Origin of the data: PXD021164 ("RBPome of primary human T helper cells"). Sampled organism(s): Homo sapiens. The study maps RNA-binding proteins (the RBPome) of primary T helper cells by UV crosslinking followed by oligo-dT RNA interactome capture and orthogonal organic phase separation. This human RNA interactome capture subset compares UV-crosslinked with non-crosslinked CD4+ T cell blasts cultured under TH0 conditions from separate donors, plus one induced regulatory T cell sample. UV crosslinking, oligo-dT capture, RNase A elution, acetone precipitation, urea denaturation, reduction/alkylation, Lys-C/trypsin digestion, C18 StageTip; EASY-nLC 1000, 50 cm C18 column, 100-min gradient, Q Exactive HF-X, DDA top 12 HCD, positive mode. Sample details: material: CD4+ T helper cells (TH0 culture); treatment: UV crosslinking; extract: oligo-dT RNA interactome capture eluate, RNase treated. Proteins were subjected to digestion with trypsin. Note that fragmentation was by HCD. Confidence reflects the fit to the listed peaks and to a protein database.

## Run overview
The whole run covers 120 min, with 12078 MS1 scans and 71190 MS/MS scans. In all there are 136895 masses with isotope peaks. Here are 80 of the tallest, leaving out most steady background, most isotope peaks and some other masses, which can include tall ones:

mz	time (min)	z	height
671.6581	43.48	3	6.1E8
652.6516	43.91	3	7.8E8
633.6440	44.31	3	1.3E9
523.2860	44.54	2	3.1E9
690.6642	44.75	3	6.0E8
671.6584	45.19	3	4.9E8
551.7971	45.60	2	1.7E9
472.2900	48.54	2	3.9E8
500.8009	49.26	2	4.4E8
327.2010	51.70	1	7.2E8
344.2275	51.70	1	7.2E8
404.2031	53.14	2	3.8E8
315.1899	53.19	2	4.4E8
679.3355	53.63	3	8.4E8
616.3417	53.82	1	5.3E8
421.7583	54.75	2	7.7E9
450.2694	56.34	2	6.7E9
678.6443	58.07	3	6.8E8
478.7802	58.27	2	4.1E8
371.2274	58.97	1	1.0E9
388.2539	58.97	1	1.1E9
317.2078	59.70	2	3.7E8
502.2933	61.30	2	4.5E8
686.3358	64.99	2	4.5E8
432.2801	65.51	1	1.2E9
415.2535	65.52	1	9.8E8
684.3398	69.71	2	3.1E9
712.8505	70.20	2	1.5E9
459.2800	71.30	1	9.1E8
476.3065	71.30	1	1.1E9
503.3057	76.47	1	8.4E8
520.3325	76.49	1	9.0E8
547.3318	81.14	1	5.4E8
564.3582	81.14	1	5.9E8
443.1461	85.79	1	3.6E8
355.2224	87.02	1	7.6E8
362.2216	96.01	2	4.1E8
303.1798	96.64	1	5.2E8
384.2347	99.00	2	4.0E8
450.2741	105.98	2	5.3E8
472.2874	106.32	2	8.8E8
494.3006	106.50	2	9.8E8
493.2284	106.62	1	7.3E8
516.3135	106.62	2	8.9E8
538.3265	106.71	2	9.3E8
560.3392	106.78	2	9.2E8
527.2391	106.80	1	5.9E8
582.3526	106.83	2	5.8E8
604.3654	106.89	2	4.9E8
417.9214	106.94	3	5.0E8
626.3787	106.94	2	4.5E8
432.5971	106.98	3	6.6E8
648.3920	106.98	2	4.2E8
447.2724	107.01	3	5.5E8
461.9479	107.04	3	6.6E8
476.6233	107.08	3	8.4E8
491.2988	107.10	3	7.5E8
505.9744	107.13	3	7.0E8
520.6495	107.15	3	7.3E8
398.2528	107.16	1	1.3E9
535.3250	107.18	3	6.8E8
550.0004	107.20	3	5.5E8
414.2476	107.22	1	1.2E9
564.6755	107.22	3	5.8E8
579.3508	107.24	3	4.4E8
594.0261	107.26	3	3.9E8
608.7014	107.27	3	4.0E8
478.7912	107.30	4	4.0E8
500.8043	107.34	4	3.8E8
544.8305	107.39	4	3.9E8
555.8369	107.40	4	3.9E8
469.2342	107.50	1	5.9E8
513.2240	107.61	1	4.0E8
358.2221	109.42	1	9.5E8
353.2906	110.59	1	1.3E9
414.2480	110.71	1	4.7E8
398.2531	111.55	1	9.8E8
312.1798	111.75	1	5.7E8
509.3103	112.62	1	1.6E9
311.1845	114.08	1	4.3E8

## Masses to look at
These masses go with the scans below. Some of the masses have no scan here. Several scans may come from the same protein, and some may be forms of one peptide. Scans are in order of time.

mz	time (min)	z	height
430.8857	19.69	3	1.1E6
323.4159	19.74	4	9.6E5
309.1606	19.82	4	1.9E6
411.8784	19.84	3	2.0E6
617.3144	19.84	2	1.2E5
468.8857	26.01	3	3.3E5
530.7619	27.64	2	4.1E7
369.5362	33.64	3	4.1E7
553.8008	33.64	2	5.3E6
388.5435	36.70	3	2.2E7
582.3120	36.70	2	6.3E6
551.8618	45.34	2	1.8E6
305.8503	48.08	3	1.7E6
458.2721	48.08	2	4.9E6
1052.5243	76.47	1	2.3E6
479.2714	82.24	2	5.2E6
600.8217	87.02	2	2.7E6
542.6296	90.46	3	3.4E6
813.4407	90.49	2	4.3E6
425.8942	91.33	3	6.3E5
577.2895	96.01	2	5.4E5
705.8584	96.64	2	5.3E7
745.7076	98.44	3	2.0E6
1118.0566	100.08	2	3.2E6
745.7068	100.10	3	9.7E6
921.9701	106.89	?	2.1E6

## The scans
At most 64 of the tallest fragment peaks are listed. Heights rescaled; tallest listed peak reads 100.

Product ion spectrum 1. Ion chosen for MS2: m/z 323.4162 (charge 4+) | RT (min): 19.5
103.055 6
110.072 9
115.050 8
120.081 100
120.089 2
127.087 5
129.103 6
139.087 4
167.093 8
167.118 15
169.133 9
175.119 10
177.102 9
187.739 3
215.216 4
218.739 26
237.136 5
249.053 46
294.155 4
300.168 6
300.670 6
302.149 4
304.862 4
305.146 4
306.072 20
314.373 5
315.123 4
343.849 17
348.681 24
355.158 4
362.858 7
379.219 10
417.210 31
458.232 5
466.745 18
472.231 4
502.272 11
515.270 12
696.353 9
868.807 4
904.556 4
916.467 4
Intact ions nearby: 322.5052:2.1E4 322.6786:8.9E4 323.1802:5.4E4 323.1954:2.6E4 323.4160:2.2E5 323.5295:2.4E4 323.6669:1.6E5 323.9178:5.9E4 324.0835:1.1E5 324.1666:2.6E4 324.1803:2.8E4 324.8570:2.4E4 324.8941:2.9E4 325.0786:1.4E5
Proposed peptide: FGGPVHH(cam)QAQR (prob. 90%)
Protein: ELAV-like protein 1 (ELAVL1, Q15717)
Marked peaks:
- imm H, 110.072
- GG internal, 115.050
- imm F, 120.081
- y1+, 175.119
- a2+, 177.102
- VH internal, 237.136
- y8+++, 343.849
- y5++, 348.681
- y9+++, 362.858
- y6++, 417.210
- y7++, 466.745
- y4+, 502.272
- y8++, 515.270
- y5+, 696.353

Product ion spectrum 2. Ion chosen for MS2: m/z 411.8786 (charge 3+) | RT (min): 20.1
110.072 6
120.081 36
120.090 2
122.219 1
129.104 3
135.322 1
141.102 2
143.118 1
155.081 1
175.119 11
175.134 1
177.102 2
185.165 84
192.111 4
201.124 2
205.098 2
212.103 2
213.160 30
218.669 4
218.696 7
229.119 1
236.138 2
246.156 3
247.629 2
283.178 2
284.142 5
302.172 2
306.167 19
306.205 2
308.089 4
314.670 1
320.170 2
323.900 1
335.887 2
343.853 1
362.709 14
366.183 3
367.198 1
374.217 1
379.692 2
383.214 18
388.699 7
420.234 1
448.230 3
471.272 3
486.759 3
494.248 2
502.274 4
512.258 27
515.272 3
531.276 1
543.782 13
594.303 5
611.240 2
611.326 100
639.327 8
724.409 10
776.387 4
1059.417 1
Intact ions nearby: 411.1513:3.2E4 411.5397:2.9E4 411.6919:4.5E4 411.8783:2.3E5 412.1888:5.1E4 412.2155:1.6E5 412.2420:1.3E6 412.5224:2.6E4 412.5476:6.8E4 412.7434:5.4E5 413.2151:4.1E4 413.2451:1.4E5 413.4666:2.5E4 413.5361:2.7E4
Compared with scan 1, the neutral mass is about 57.02 Da lighter. Recurring here: that scan's y1+ and y4+. Shifted by that mass, divided by the ion's charge: that scan's y5+ to 639.327, y5++ to 320.170, y6++ to 388.699, y8++ to 486.759.
Proposed peptide: FGGPVHHQAQR (prob. 99%)
Protein: ELAV-like protein 1 (ELAVL1, Q15717)
Marked peaks:
- imm H, 110.072
- imm F, 120.081
- y1+, 175.119
- a2+, 177.102
- b2+, 205.098
- GGP internal, 212.103
- y5++, 320.170
- y3+, 374.217
- y6++, 388.699
- y8++, 486.759
- y4+, 502.274
- y9++, 515.272
- y10++, 543.782
- y5+, 639.327
- y6+, 776.387

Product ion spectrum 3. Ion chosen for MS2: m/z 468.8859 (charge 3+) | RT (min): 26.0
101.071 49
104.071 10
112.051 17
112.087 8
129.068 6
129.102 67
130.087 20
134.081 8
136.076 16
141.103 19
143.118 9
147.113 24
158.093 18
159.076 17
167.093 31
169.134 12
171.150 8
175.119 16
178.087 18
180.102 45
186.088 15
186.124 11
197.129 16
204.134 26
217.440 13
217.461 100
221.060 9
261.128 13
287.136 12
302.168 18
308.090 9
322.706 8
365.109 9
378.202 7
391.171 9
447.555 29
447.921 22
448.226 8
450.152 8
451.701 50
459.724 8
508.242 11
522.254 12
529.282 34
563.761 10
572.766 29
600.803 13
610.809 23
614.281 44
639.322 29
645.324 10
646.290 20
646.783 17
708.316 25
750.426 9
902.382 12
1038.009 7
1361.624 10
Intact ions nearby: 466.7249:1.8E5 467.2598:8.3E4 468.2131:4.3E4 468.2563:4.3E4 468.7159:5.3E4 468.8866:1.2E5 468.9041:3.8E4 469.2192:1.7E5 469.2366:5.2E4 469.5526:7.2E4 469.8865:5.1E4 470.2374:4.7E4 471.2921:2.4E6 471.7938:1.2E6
Proposed peptide: LM(ox)ELH(cam)GEGSSSGK (prob. 70%)
Protein: Small ribosomal subunit protein eS1 (RPS3A, P61247), if the peptide is right
Marked peaks:
- y1-H2O+, 129.102
- y1-NH3+, 130.087
- y1+, 147.113
- y2-H2O+, 186.124
- b2-CH4SO+, 197.129
- y2+, 204.134
- b2+, 261.128
- y4+, 378.202
- precursor-CH4SO+++, 447.555
- y9++, 451.701
- y10++, 508.242
- y6+, 522.254
- y11-H2O++, 563.761
- y11++, 572.766
- y12-CH4SO++, 614.281
- y12++, 646.290
- y8+, 708.316
- y9+, 902.382

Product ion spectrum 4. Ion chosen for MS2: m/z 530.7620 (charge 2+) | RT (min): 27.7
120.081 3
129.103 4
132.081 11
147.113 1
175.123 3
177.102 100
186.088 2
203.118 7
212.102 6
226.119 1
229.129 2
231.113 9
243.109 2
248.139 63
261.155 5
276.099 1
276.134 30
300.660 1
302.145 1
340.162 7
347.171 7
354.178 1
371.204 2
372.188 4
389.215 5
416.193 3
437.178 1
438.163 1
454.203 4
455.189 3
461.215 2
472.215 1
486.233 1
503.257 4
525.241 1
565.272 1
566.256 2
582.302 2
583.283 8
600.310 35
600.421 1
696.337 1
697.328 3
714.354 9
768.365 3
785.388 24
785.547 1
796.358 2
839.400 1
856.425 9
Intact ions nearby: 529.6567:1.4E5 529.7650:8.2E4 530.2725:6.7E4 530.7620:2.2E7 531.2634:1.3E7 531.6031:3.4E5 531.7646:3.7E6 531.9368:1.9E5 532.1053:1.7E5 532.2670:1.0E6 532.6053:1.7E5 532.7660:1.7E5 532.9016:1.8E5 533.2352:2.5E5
Proposed peptide: (cam)-FAANPNQNK (prob. 90%)
Protein: ELAV-like protein 1 (ELAVL1, Q15717)
Marked peaks:
- imm F, 120.081
- y1-H2O+, 129.103
- y1+, 147.113
- a1+, 177.102
- AN internal, 186.088
- NP internal, 212.102
- NQ internal, 243.109
- a2+, 248.139
- y2+, 261.155
- b2+, 276.134
- y5++, 300.660
- PNQ internal, 340.162
- b3+, 347.171
- AANP internal, 354.178
- y3-H2O+, 371.204
- y3-NH3+, 372.188
- y3+, 389.215
- NPNQ internal, 454.203
- b4+, 461.215
- y4-NH3+, 486.233
- y4+, 503.257
- y5-NH3+, 583.283
- y5+, 600.310
- y6-NH3+, 697.328
- y6+, 714.354
- y7-NH3+, 768.365
- y7+, 785.388
- y8-NH3+, 839.400
- y8+, 856.425

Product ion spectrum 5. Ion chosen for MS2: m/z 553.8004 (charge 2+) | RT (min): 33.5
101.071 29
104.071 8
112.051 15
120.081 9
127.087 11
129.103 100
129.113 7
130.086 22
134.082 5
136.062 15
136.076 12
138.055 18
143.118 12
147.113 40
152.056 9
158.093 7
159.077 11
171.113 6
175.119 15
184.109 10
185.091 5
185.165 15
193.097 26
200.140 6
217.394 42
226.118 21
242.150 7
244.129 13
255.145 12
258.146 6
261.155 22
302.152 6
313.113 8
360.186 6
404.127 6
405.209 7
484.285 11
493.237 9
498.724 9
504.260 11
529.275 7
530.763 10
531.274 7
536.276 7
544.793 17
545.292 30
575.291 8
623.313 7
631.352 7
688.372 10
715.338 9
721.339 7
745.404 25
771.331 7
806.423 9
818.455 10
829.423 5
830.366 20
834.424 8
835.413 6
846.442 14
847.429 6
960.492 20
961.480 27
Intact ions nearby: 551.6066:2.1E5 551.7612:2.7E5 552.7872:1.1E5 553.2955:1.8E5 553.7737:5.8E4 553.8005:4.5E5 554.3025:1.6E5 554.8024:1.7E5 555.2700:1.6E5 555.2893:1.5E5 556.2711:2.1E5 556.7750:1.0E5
Proposed peptide: VIRDFNTNK (prob. 99%)
Protein: ELAV-like protein 1 (ELAVL1, Q15717) (or a close relative)
Marked peaks:
- imm F, 120.081
- y1-H2O+, 129.103
- imm R, 129.113
- y1-NH3+, 130.086
- y1+, 147.113
- a2+, 185.165
- y2-NH3+, 244.129
- y2+, 261.155
- b4+, 484.285
- y8++, 504.260
- precursor-H2O++, 544.793
- precursor-NH3++, 545.292
- y5+, 623.313
- b5+, 631.352
- b6+, 745.404
- a7+, 818.455
- b7-NH3+, 829.423
- b7+, 846.442
- b8+, 960.492

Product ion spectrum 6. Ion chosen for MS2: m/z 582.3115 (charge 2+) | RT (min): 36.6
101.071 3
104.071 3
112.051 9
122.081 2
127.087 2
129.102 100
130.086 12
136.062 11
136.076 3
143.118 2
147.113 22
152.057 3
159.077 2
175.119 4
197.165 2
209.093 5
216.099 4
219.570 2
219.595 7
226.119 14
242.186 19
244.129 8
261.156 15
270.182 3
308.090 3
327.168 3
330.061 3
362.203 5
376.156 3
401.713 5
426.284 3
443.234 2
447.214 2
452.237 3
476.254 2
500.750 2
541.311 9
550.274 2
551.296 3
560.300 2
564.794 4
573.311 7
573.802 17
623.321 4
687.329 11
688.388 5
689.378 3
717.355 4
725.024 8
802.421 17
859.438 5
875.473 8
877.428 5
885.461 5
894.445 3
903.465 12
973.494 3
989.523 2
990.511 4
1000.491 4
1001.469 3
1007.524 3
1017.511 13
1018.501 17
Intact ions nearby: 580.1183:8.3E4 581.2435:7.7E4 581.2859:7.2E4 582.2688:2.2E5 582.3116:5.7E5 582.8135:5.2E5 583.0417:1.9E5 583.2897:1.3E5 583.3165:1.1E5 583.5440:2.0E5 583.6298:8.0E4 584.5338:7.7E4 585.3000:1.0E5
Relative to scan 5, this peptide measures about 57.02 Da heavier. The peaks in common include that scan's y1+, y2+ and y5+. Shifted by that mass: scan 5's b4+ to 541.311, b5+ to 688.388, b6+ to 802.421, b7+ to 903.465, b8+ to 1017.511.
Proposed peptide: (cam)-VIRDFNTNK (prob. 85%)
Protein: ELAV-like protein 1 (ELAVL1, Q15717) (or a close relative)
Marked peaks:
- a1+, 129.102
- y1-NH3+, 130.086
- y1+, 147.113
- NT internal, 216.099
- a2+, 242.186
- y2-NH3+, 244.129
- y2+, 261.156
- b2+, 270.182
- y3+, 362.203
- b6++, 401.713
- b3+, 426.284
- b7-H2O++, 443.234
- b7++, 452.237
- y4+, 476.254
- b8-NH3++, 500.750
- b4+, 541.311
- precursor-H2O++, 573.311
- precursor-NH3++, 573.802
- y5+, 623.321
- b5+, 688.388
- b6+, 802.421
- a7+, 875.473
- y7-NH3+, 877.428
- b7-H2O+, 885.461
- y7+, 894.445
- b7+, 903.465
- y8-H2O+, 989.523
- y8-NH3+, 990.511
- b8-NH3+, 1000.491
- y8+, 1007.524
- b8+, 1017.511

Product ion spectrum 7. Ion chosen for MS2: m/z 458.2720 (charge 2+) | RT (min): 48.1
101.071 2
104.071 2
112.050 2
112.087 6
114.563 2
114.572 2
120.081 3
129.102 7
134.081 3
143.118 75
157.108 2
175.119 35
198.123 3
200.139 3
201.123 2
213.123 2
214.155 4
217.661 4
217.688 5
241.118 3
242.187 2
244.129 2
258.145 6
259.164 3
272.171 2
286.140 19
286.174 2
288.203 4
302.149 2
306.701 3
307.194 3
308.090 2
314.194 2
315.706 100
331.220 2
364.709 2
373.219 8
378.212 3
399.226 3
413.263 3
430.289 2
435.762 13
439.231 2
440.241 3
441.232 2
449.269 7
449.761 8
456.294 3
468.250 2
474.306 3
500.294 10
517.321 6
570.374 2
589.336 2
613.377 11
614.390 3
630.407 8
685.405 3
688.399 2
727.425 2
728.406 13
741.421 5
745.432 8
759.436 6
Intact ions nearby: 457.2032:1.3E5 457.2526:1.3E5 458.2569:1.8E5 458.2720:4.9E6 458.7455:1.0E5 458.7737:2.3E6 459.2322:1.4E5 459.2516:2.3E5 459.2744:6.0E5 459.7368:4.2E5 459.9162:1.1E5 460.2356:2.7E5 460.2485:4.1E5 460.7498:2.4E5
Proposed peptide: GLDLSRVR (prob. 85%)
Protein: Disco-interacting protein 2 homolog C (DIP2C, Q9Y2E4)
Marked peaks:
- imm R-NH3, 112.087
- a2+, 143.118
- y1-H2O+, 157.108
- y1+, 175.119
- LS internal, 201.123
- a3+, 258.145
- y4++, 259.164
- b3+, 286.140
- y5-H2O++, 306.701
- y5-NH3++, 307.194
- y5++, 315.706
- y6-NH3++, 364.709
- y6++, 373.219
- b4+, 399.226
- y3-NH3+, 413.263
- y3+, 430.289
- precursor-H2O++, 449.269
- precursor-NH3++, 449.761
- LSRV internal, 456.294
- b5-H2O+, 468.250
- y4-NH3+, 500.294
- y4+, 517.321
- y5-NH3+, 613.377
- y5+, 630.407
- y6-H2O+, 727.425
- y6-NH3+, 728.406
- b7+, 741.421
- y6+, 745.432

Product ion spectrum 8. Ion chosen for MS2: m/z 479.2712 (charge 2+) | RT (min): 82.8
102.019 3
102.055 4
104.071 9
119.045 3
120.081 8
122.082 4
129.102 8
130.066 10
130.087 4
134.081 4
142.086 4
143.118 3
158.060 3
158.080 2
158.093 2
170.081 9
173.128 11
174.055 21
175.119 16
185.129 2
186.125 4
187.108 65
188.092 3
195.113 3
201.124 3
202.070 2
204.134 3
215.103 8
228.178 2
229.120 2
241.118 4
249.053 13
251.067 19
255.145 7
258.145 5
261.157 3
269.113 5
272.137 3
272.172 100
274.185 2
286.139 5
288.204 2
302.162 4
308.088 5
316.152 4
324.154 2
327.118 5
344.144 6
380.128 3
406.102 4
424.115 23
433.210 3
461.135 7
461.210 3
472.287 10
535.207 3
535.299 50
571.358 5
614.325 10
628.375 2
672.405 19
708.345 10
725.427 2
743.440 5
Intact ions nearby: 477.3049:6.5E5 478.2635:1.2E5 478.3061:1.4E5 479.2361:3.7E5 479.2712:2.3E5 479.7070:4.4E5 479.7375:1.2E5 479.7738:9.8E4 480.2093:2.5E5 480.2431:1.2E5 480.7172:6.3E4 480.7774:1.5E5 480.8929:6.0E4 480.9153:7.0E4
Proposed peptide: unidentified

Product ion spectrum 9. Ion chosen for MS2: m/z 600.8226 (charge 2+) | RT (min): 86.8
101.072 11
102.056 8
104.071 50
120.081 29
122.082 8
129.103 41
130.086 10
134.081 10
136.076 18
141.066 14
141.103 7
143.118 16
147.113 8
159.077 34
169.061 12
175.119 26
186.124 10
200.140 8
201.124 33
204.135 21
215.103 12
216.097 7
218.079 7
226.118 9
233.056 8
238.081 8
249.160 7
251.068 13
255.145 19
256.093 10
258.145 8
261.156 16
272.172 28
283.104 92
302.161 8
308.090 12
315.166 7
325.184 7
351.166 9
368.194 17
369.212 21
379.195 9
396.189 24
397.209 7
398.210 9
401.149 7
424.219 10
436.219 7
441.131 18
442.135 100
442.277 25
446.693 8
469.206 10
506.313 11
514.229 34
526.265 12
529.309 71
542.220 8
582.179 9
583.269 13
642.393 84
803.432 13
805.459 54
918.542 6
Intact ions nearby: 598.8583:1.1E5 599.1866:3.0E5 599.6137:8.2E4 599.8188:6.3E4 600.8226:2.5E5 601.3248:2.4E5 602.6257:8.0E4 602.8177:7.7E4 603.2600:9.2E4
Proposed peptide: D(-h2o)ANLYISGLPR (prob. 90%)
Protein: ELAV-like protein 1 (ELAVL1, Q15717)
Marked peaks:
- imm Y, 136.076
- a2+, 141.066
- b2+, 169.061
- y1+, 175.119
- y2-NH3+, 255.145
- ISG internal, 258.145
- y2+, 272.172
- b3+, 283.104
- a4+, 368.194
- b4+, 396.189
- y4+, 442.277
- y5+, 529.309
- b5-NH3+, 542.220
- y6+, 642.393
- y7+, 805.459
- y8+, 918.542

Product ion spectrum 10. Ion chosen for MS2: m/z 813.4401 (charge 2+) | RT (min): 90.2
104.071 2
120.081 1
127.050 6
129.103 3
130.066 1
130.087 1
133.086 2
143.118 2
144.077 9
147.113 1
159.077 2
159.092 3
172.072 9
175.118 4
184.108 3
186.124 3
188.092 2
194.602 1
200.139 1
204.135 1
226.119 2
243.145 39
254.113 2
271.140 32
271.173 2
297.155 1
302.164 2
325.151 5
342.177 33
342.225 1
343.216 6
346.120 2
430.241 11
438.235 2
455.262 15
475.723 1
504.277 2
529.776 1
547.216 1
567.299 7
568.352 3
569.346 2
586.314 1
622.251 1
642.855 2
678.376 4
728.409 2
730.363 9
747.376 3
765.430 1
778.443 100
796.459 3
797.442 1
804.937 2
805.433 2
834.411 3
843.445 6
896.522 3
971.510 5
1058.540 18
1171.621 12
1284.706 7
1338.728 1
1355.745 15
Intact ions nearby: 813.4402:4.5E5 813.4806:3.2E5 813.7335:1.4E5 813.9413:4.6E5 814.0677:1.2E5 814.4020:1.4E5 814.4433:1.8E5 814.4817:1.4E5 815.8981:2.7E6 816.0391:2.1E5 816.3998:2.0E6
Proposed peptide: (cam)-NVALLSQLYHSPAR (prob. 85%)
Protein: ELAV-like protein 1 (ELAVL1, Q15717)
Marked peaks:
- a1+, 144.077
- b1+, 172.072
- y1+, 175.118
- a2+, 243.145
- b2-NH3+, 254.113
- b2+, 271.140
- b3-NH3+, 325.151
- b3+, 342.177
- y4+, 430.241
- b4-NH3+, 438.235
- b4+, 455.262
- y9++, 529.776
- y5+, 567.299
- b5+, 568.352
- y10++, 586.314
- y11++, 642.855
- y12++, 678.376
- y6+, 730.363
- b7-H2O+, 765.430
- precursor-NH3++, 804.937
- precursor-NH3++ 13C, 805.433
- y7+, 843.445
- b8+, 896.522
- y8+, 971.510
- y9+, 1058.540
- y10+, 1171.621
- y11+, 1284.706
- y12-NH3+, 1338.728
- y12+, 1355.745

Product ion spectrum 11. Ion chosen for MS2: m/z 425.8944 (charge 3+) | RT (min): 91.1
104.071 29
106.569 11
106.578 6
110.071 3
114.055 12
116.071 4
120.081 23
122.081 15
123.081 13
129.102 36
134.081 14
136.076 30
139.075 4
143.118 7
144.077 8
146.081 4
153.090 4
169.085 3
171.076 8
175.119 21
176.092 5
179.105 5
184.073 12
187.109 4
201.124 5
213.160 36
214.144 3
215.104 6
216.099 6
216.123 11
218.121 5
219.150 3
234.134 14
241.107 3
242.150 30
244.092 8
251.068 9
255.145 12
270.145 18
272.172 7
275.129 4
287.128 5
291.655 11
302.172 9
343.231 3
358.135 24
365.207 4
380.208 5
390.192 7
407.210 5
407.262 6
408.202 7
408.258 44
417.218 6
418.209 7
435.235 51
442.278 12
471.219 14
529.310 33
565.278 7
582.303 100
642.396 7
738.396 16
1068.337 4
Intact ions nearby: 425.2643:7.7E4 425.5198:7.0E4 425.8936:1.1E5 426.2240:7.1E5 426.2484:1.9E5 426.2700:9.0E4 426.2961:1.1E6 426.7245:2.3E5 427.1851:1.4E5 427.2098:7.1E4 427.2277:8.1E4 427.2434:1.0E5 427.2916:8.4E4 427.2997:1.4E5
Against scan 9, this peptide measures about 75.03 Da heavier. Shared peaks include that scan's y1+, y2+, y4+, y5+ and y6+. Moved by the same mass: that scan's b2+ to 244.092, b3+ to 358.135, b4+ to 471.219.
Proposed peptide: (cam)-DANLYISGLPR (prob. 60%) / D(cam)ANLYISGLPR (prob. 15%)
Protein: ELAV-like protein 1 (ELAVL1, Q15717), if the peptide is right
Marked peaks under the best match:
- imm Y, 136.076
- y1+, 175.119
- a2+, 216.099
- b2+, 244.092
- y2-NH3+, 255.145
- y2+, 272.172
- b3+, 358.135
- y4+, 442.278
- b4+, 471.219
- y5+, 529.310
- y6+, 642.396

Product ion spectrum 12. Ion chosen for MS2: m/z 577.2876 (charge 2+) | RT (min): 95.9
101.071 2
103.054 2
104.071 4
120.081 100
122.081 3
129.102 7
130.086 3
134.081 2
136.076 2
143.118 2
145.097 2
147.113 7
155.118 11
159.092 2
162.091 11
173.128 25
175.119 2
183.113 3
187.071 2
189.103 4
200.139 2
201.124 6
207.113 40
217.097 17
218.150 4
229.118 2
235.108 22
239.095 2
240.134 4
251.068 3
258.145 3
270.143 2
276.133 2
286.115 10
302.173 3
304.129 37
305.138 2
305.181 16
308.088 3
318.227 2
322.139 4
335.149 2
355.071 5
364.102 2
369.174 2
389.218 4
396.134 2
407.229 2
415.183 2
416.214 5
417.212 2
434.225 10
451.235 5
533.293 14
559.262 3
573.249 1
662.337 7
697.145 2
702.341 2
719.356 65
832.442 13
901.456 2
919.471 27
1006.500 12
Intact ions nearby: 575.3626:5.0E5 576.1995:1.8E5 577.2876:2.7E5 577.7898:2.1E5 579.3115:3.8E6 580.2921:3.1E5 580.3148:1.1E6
Proposed peptide: FSSIGEVESAK (prob. 99%)
Protein: ELAV-like protein 1 (ELAVL1, Q15717)
Marked peaks:
- imm F, 120.081
- y1-H2O+, 129.102
- y1-NH3+, 130.086
- y1+, 147.113
- GE internal, 187.071
- y2-H2O+, 200.139
- y2-NH3+, 201.124
- a2+, 207.113
- b2-H2O+, 217.097
- y2+, 218.150
- EV internal, 229.118
- b2+, 235.108
- y5-H2O++, 258.145
- b3-H2O+, 304.129
- y3+, 305.181
- b3+, 322.139
- GEVE internal, 415.183
- y4-H2O+, 416.214
- b4-H2O+, 417.212
- y4+, 434.225
- y9-H2O++, 451.235
- y5+, 533.293
- y6+, 662.337
- b7-H2O+, 702.341
- y7+, 719.356
- y8+, 832.442
- y9-H2O+, 901.456
- y9+, 919.471
- y10+, 1006.500

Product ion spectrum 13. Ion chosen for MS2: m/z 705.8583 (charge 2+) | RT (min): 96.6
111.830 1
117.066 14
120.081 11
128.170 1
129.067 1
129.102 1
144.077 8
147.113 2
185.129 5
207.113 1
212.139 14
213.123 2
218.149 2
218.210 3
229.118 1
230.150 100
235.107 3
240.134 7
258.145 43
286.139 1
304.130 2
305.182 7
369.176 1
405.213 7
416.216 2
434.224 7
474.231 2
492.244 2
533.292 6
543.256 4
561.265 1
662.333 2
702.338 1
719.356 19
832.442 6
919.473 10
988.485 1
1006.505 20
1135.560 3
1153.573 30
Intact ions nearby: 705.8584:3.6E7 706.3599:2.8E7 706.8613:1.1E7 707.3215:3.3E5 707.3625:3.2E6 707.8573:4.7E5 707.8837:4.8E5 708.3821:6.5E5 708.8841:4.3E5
Against scan 12, this peptide measures about 257.14 Da heavier. The peaks in common include that scan's y3+, y4+, y5+, y6+, y7+, y8+, y9+ and y10+. Moved by the same mass: scan 12's b2+ to 492.244 (b4+ here).
Proposed peptide: (cam)-SLFSSIGEVESAK (prob. 65%)
Protein: ELAV-like protein 1 (ELAVL1, Q15717), if the peptide is right
Marked peaks:
- a1+, 117.066
- imm F, 120.081
- y1-H2O+, 129.102
- y1+, 147.113
- FS-CO internal, 207.113
- y2+, 218.149
- EV internal, 229.118
- a2+, 230.150
- FS internal, 235.107
- b2-H2O+, 240.134
- b2+, 258.145
- GEV internal, 286.139
- y3+, 305.182
- b3+, 405.213
- y4-H2O+, 416.216
- y4+, 434.224
- b4-H2O+, 474.231
- b4+, 492.244
- y5+, 533.292
- b5-H2O+, 561.265
- y6+, 662.333
- y7+, 719.356
- y8+, 832.442
- y9+, 919.473
- y10-H2O+, 988.485
- y10+, 1006.505
- y11-H2O+, 1135.560
- y11+, 1153.573

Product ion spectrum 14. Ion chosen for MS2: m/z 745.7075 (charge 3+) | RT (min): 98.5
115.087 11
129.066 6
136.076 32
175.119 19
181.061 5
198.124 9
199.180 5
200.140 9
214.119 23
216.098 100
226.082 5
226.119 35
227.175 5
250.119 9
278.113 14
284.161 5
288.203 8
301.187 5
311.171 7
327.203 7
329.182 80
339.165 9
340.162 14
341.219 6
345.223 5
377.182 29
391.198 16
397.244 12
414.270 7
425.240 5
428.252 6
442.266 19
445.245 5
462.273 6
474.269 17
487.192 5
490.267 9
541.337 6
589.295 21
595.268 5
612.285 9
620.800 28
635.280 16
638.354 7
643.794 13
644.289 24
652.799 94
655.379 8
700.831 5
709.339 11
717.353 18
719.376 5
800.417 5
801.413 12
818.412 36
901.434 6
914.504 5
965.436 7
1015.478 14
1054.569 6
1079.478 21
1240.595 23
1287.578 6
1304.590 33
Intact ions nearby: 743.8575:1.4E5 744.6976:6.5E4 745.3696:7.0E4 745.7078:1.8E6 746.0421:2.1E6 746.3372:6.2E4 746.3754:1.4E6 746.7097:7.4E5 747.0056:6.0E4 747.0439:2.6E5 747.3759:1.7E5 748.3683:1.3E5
Proposed peptide: TNLIVNYLPQNM(ox)TQDE(cam)LR (prob. 70%)
Protein: ELAV-like protein 1 (ELAVL1, Q15717), if the peptide is right
Marked peaks:
- imm Y, 136.076
- y1+, 175.119
- PQ-CO internal, 198.124
- LI-CO internal, 199.180
- VN internal, 214.119
- b2+, 216.098
- PQ internal, 226.119
- LI internal, 227.175
- NY-CO internal, 250.119
- NY internal, 278.113
- y2+, 288.203
- a3+, 301.187
- b3-H2O+, 311.171
- IVN internal, 327.203
- b3+, 329.182
- PQN internal, 340.162
- NLI internal, 341.219
- VNY internal, 377.182
- NYL internal, 391.198
- a4+, 414.270
- b4-NH3+, 425.240
- b4+, 442.266
- y3+, 474.269
- IVNY internal, 490.267
- b5+, 541.337
- y4+, 589.295
- y9-H2O++, 595.268
- y10-CH4SO++, 620.800
- b6-NH3+, 638.354
- y10-H2O++, 643.794
- y10-NH3++, 644.289
- y10++, 652.799
- b6+, 655.379
- y11-NH3++, 700.831
- y11++, 709.339
- y5+, 717.353
- b7-NH3+, 801.413
- y7-CH4SO+, 901.434
- b8-NH3+, 914.504
- y7+, 965.436
- y8-CH4SO+, 1015.478
- y8+, 1079.478
- y10-CH4SO+, 1240.595
- y10+, 1304.590

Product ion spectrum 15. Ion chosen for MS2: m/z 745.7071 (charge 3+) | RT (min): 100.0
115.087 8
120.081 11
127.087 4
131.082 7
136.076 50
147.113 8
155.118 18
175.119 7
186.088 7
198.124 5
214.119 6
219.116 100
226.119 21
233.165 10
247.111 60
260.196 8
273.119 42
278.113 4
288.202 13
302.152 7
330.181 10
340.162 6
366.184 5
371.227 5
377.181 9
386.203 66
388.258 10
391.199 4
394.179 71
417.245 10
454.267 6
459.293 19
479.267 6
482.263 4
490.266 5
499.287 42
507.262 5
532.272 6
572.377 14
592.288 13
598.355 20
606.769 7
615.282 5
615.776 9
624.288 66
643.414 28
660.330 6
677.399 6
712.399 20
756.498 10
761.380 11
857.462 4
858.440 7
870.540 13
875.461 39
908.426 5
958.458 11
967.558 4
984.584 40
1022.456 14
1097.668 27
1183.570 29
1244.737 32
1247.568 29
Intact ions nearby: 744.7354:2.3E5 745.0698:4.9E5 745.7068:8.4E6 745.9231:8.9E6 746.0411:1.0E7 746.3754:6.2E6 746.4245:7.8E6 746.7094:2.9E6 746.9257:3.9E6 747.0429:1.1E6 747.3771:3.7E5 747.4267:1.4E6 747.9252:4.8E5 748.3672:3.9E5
Proposed peptide: (cam)-TNLIVNYLPQNM(ox)TQDELR (prob. 70%)
Protein: ELAV-like protein 1 (ELAVL1, Q15717), if the peptide is right
Marked peaks:
- a1+, 131.082
- imm Y, 136.076
- y1+, 175.119
- PQ-CO internal, 198.124
- VN internal, 214.119
- PQ internal, 226.119
- b2+, 273.119
- NY internal, 278.113
- y2+, 288.202
- PQN internal, 340.162
- VNY internal, 377.181
- b3+, 386.203
- NYL internal, 391.199
- y3+, 417.245
- b4-NH3+, 482.263
- IVNY internal, 490.266
- b4+, 499.287
- y4+, 532.272
- y10-CH4SO++, 592.288
- b5+, 598.355
- y10-H2O++, 615.282
- y10-NH3++, 615.776
- y10++, 624.288
- y5+, 660.330
- b6+, 712.399
- y6+, 761.380
- b7-NH3+, 858.440
- b7+, 875.461
- y8-CH4SO+, 958.458
- y8+, 1022.456
- y10-CH4SO+, 1183.570
- y10+, 1247.568

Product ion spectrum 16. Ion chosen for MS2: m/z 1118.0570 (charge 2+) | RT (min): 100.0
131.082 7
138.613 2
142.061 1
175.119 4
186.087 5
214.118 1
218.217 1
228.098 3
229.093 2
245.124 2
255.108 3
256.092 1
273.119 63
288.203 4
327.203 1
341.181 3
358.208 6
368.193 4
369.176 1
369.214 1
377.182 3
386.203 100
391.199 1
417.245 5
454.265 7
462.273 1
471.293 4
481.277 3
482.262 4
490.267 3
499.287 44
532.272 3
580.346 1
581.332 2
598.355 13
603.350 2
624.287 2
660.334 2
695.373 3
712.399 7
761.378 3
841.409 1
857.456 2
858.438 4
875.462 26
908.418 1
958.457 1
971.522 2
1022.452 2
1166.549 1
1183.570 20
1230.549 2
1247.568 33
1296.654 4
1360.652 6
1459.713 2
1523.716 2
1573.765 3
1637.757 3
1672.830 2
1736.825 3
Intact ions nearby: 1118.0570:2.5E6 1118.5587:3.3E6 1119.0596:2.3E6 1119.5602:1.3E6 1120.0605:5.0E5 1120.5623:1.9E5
Proposed peptide: (cam)-TNLIVNYLPQNM(ox)TQDELR (prob. 50%)
Protein: ELAV-like protein 1 (ELAVL1, Q15717), if the peptide is right
Marked peaks:
- a1+, 131.082
- y1+, 175.119
- VN internal, 214.118
- a2+, 245.124
- b2-H2O+, 255.108
- b2-NH3+, 256.092
- b2+, 273.119
- y2+, 288.203
- IVN internal, 327.203
- a3+, 358.208
- b3-H2O+, 368.193
- b3-NH3+, 369.176
- VNY internal, 377.182
- b3+, 386.203
- NYL internal, 391.199
- y3+, 417.245
- a4+, 471.293
- b4-H2O+, 481.277
- b4-NH3+, 482.262
- IVNY internal, 490.267
- b4+, 499.287
- y4+, 532.272
- b5-H2O+, 580.346
- b5-NH3+, 581.332
- b5+, 598.355
- y10++, 624.287
- y5+, 660.334
- b6-NH3+, 695.373
- b6+, 712.399
- y6+, 761.378
- b7-H2O+, 857.456
- b7-NH3+, 858.438
- b7+, 875.462
- y7+, 908.418
- y8-CH4SO+, 958.457
- b8-NH3+, 971.522
- y8+, 1022.452
- y10-CH4SO+, 1183.570
- y10-NH3+, 1230.549
- y10+, 1247.568
- y11-CH4SO+, 1296.654
- y11+, 1360.652
- y12-CH4SO+, 1459.713
- y12+, 1523.716
- y13-CH4SO+, 1573.765
- y13+, 1637.757
- y14-CH4SO+, 1672.830
- y14+, 1736.825

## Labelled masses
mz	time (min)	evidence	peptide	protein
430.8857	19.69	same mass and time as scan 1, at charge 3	FGGPVHH(cam)QAQR	ELAVL1
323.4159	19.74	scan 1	FGGPVHH(cam)QAQR	ELAVL1
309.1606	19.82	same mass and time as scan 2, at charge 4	FGGPVHHQAQR	ELAVL1
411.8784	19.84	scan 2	FGGPVHHQAQR	ELAVL1
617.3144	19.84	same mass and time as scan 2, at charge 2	FGGPVHHQAQR	ELAVL1
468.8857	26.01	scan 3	LM(ox)ELH(cam)GEGSSSGK (uncertain)	RPS3A, if the peptide is right
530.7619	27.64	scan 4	(cam)-FAANPNQNK	ELAVL1
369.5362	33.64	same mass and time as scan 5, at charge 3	VIRDFNTNK	ELAVL1 (or a close relative)
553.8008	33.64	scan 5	VIRDFNTNK	ELAVL1 (or a close relative)
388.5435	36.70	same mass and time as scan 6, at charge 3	(cam)-VIRDFNTNK	ELAVL1 (or a close relative)
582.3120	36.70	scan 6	(cam)-VIRDFNTNK	ELAVL1 (or a close relative)
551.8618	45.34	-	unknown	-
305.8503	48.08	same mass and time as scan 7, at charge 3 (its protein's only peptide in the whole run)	GLDLSRVR	DIP2C (rests on one peptide)
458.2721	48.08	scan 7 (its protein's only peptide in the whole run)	GLDLSRVR	DIP2C (rests on one peptide)
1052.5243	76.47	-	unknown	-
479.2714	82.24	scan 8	unknown	-
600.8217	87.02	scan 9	D(-h2o)ANLYISGLPR	ELAVL1
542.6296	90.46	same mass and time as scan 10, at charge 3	(cam)-NVALLSQLYHSPAR	ELAVL1
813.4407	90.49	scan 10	(cam)-NVALLSQLYHSPAR	ELAVL1
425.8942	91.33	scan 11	(cam)-DANLYISGLPR (uncertain)	ELAVL1, if the peptide is right
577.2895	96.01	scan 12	FSSIGEVESAK	ELAVL1
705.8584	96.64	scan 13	(cam)-SLFSSIGEVESAK (uncertain)	ELAVL1, if the peptide is right
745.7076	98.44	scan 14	TNLIVNYLPQNM(ox)TQDE(cam)LR (uncertain)	ELAVL1, if the peptide is right
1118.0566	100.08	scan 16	(cam)-TNLIVNYLPQNM(ox)TQDELR (uncertain)	ELAVL1, if the peptide is right
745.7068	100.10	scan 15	(cam)-TNLIVNYLPQNM(ox)TQDELR (uncertain)	ELAVL1, if the peptide is right
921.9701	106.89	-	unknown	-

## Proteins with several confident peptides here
- Scans 1, 2, 4, 5, 6, 9, 10 and 12: 6 peptides of ELAV-like protein 1 (ELAVL1, Q15717). These scans cover residues 40-50, 105-115, 183-205, 207-217 and 275-283 of its 326 residues. 1 of the peptides could also come from a close relative. Scans 11, 13, 14, 15 and 16 may belong here too.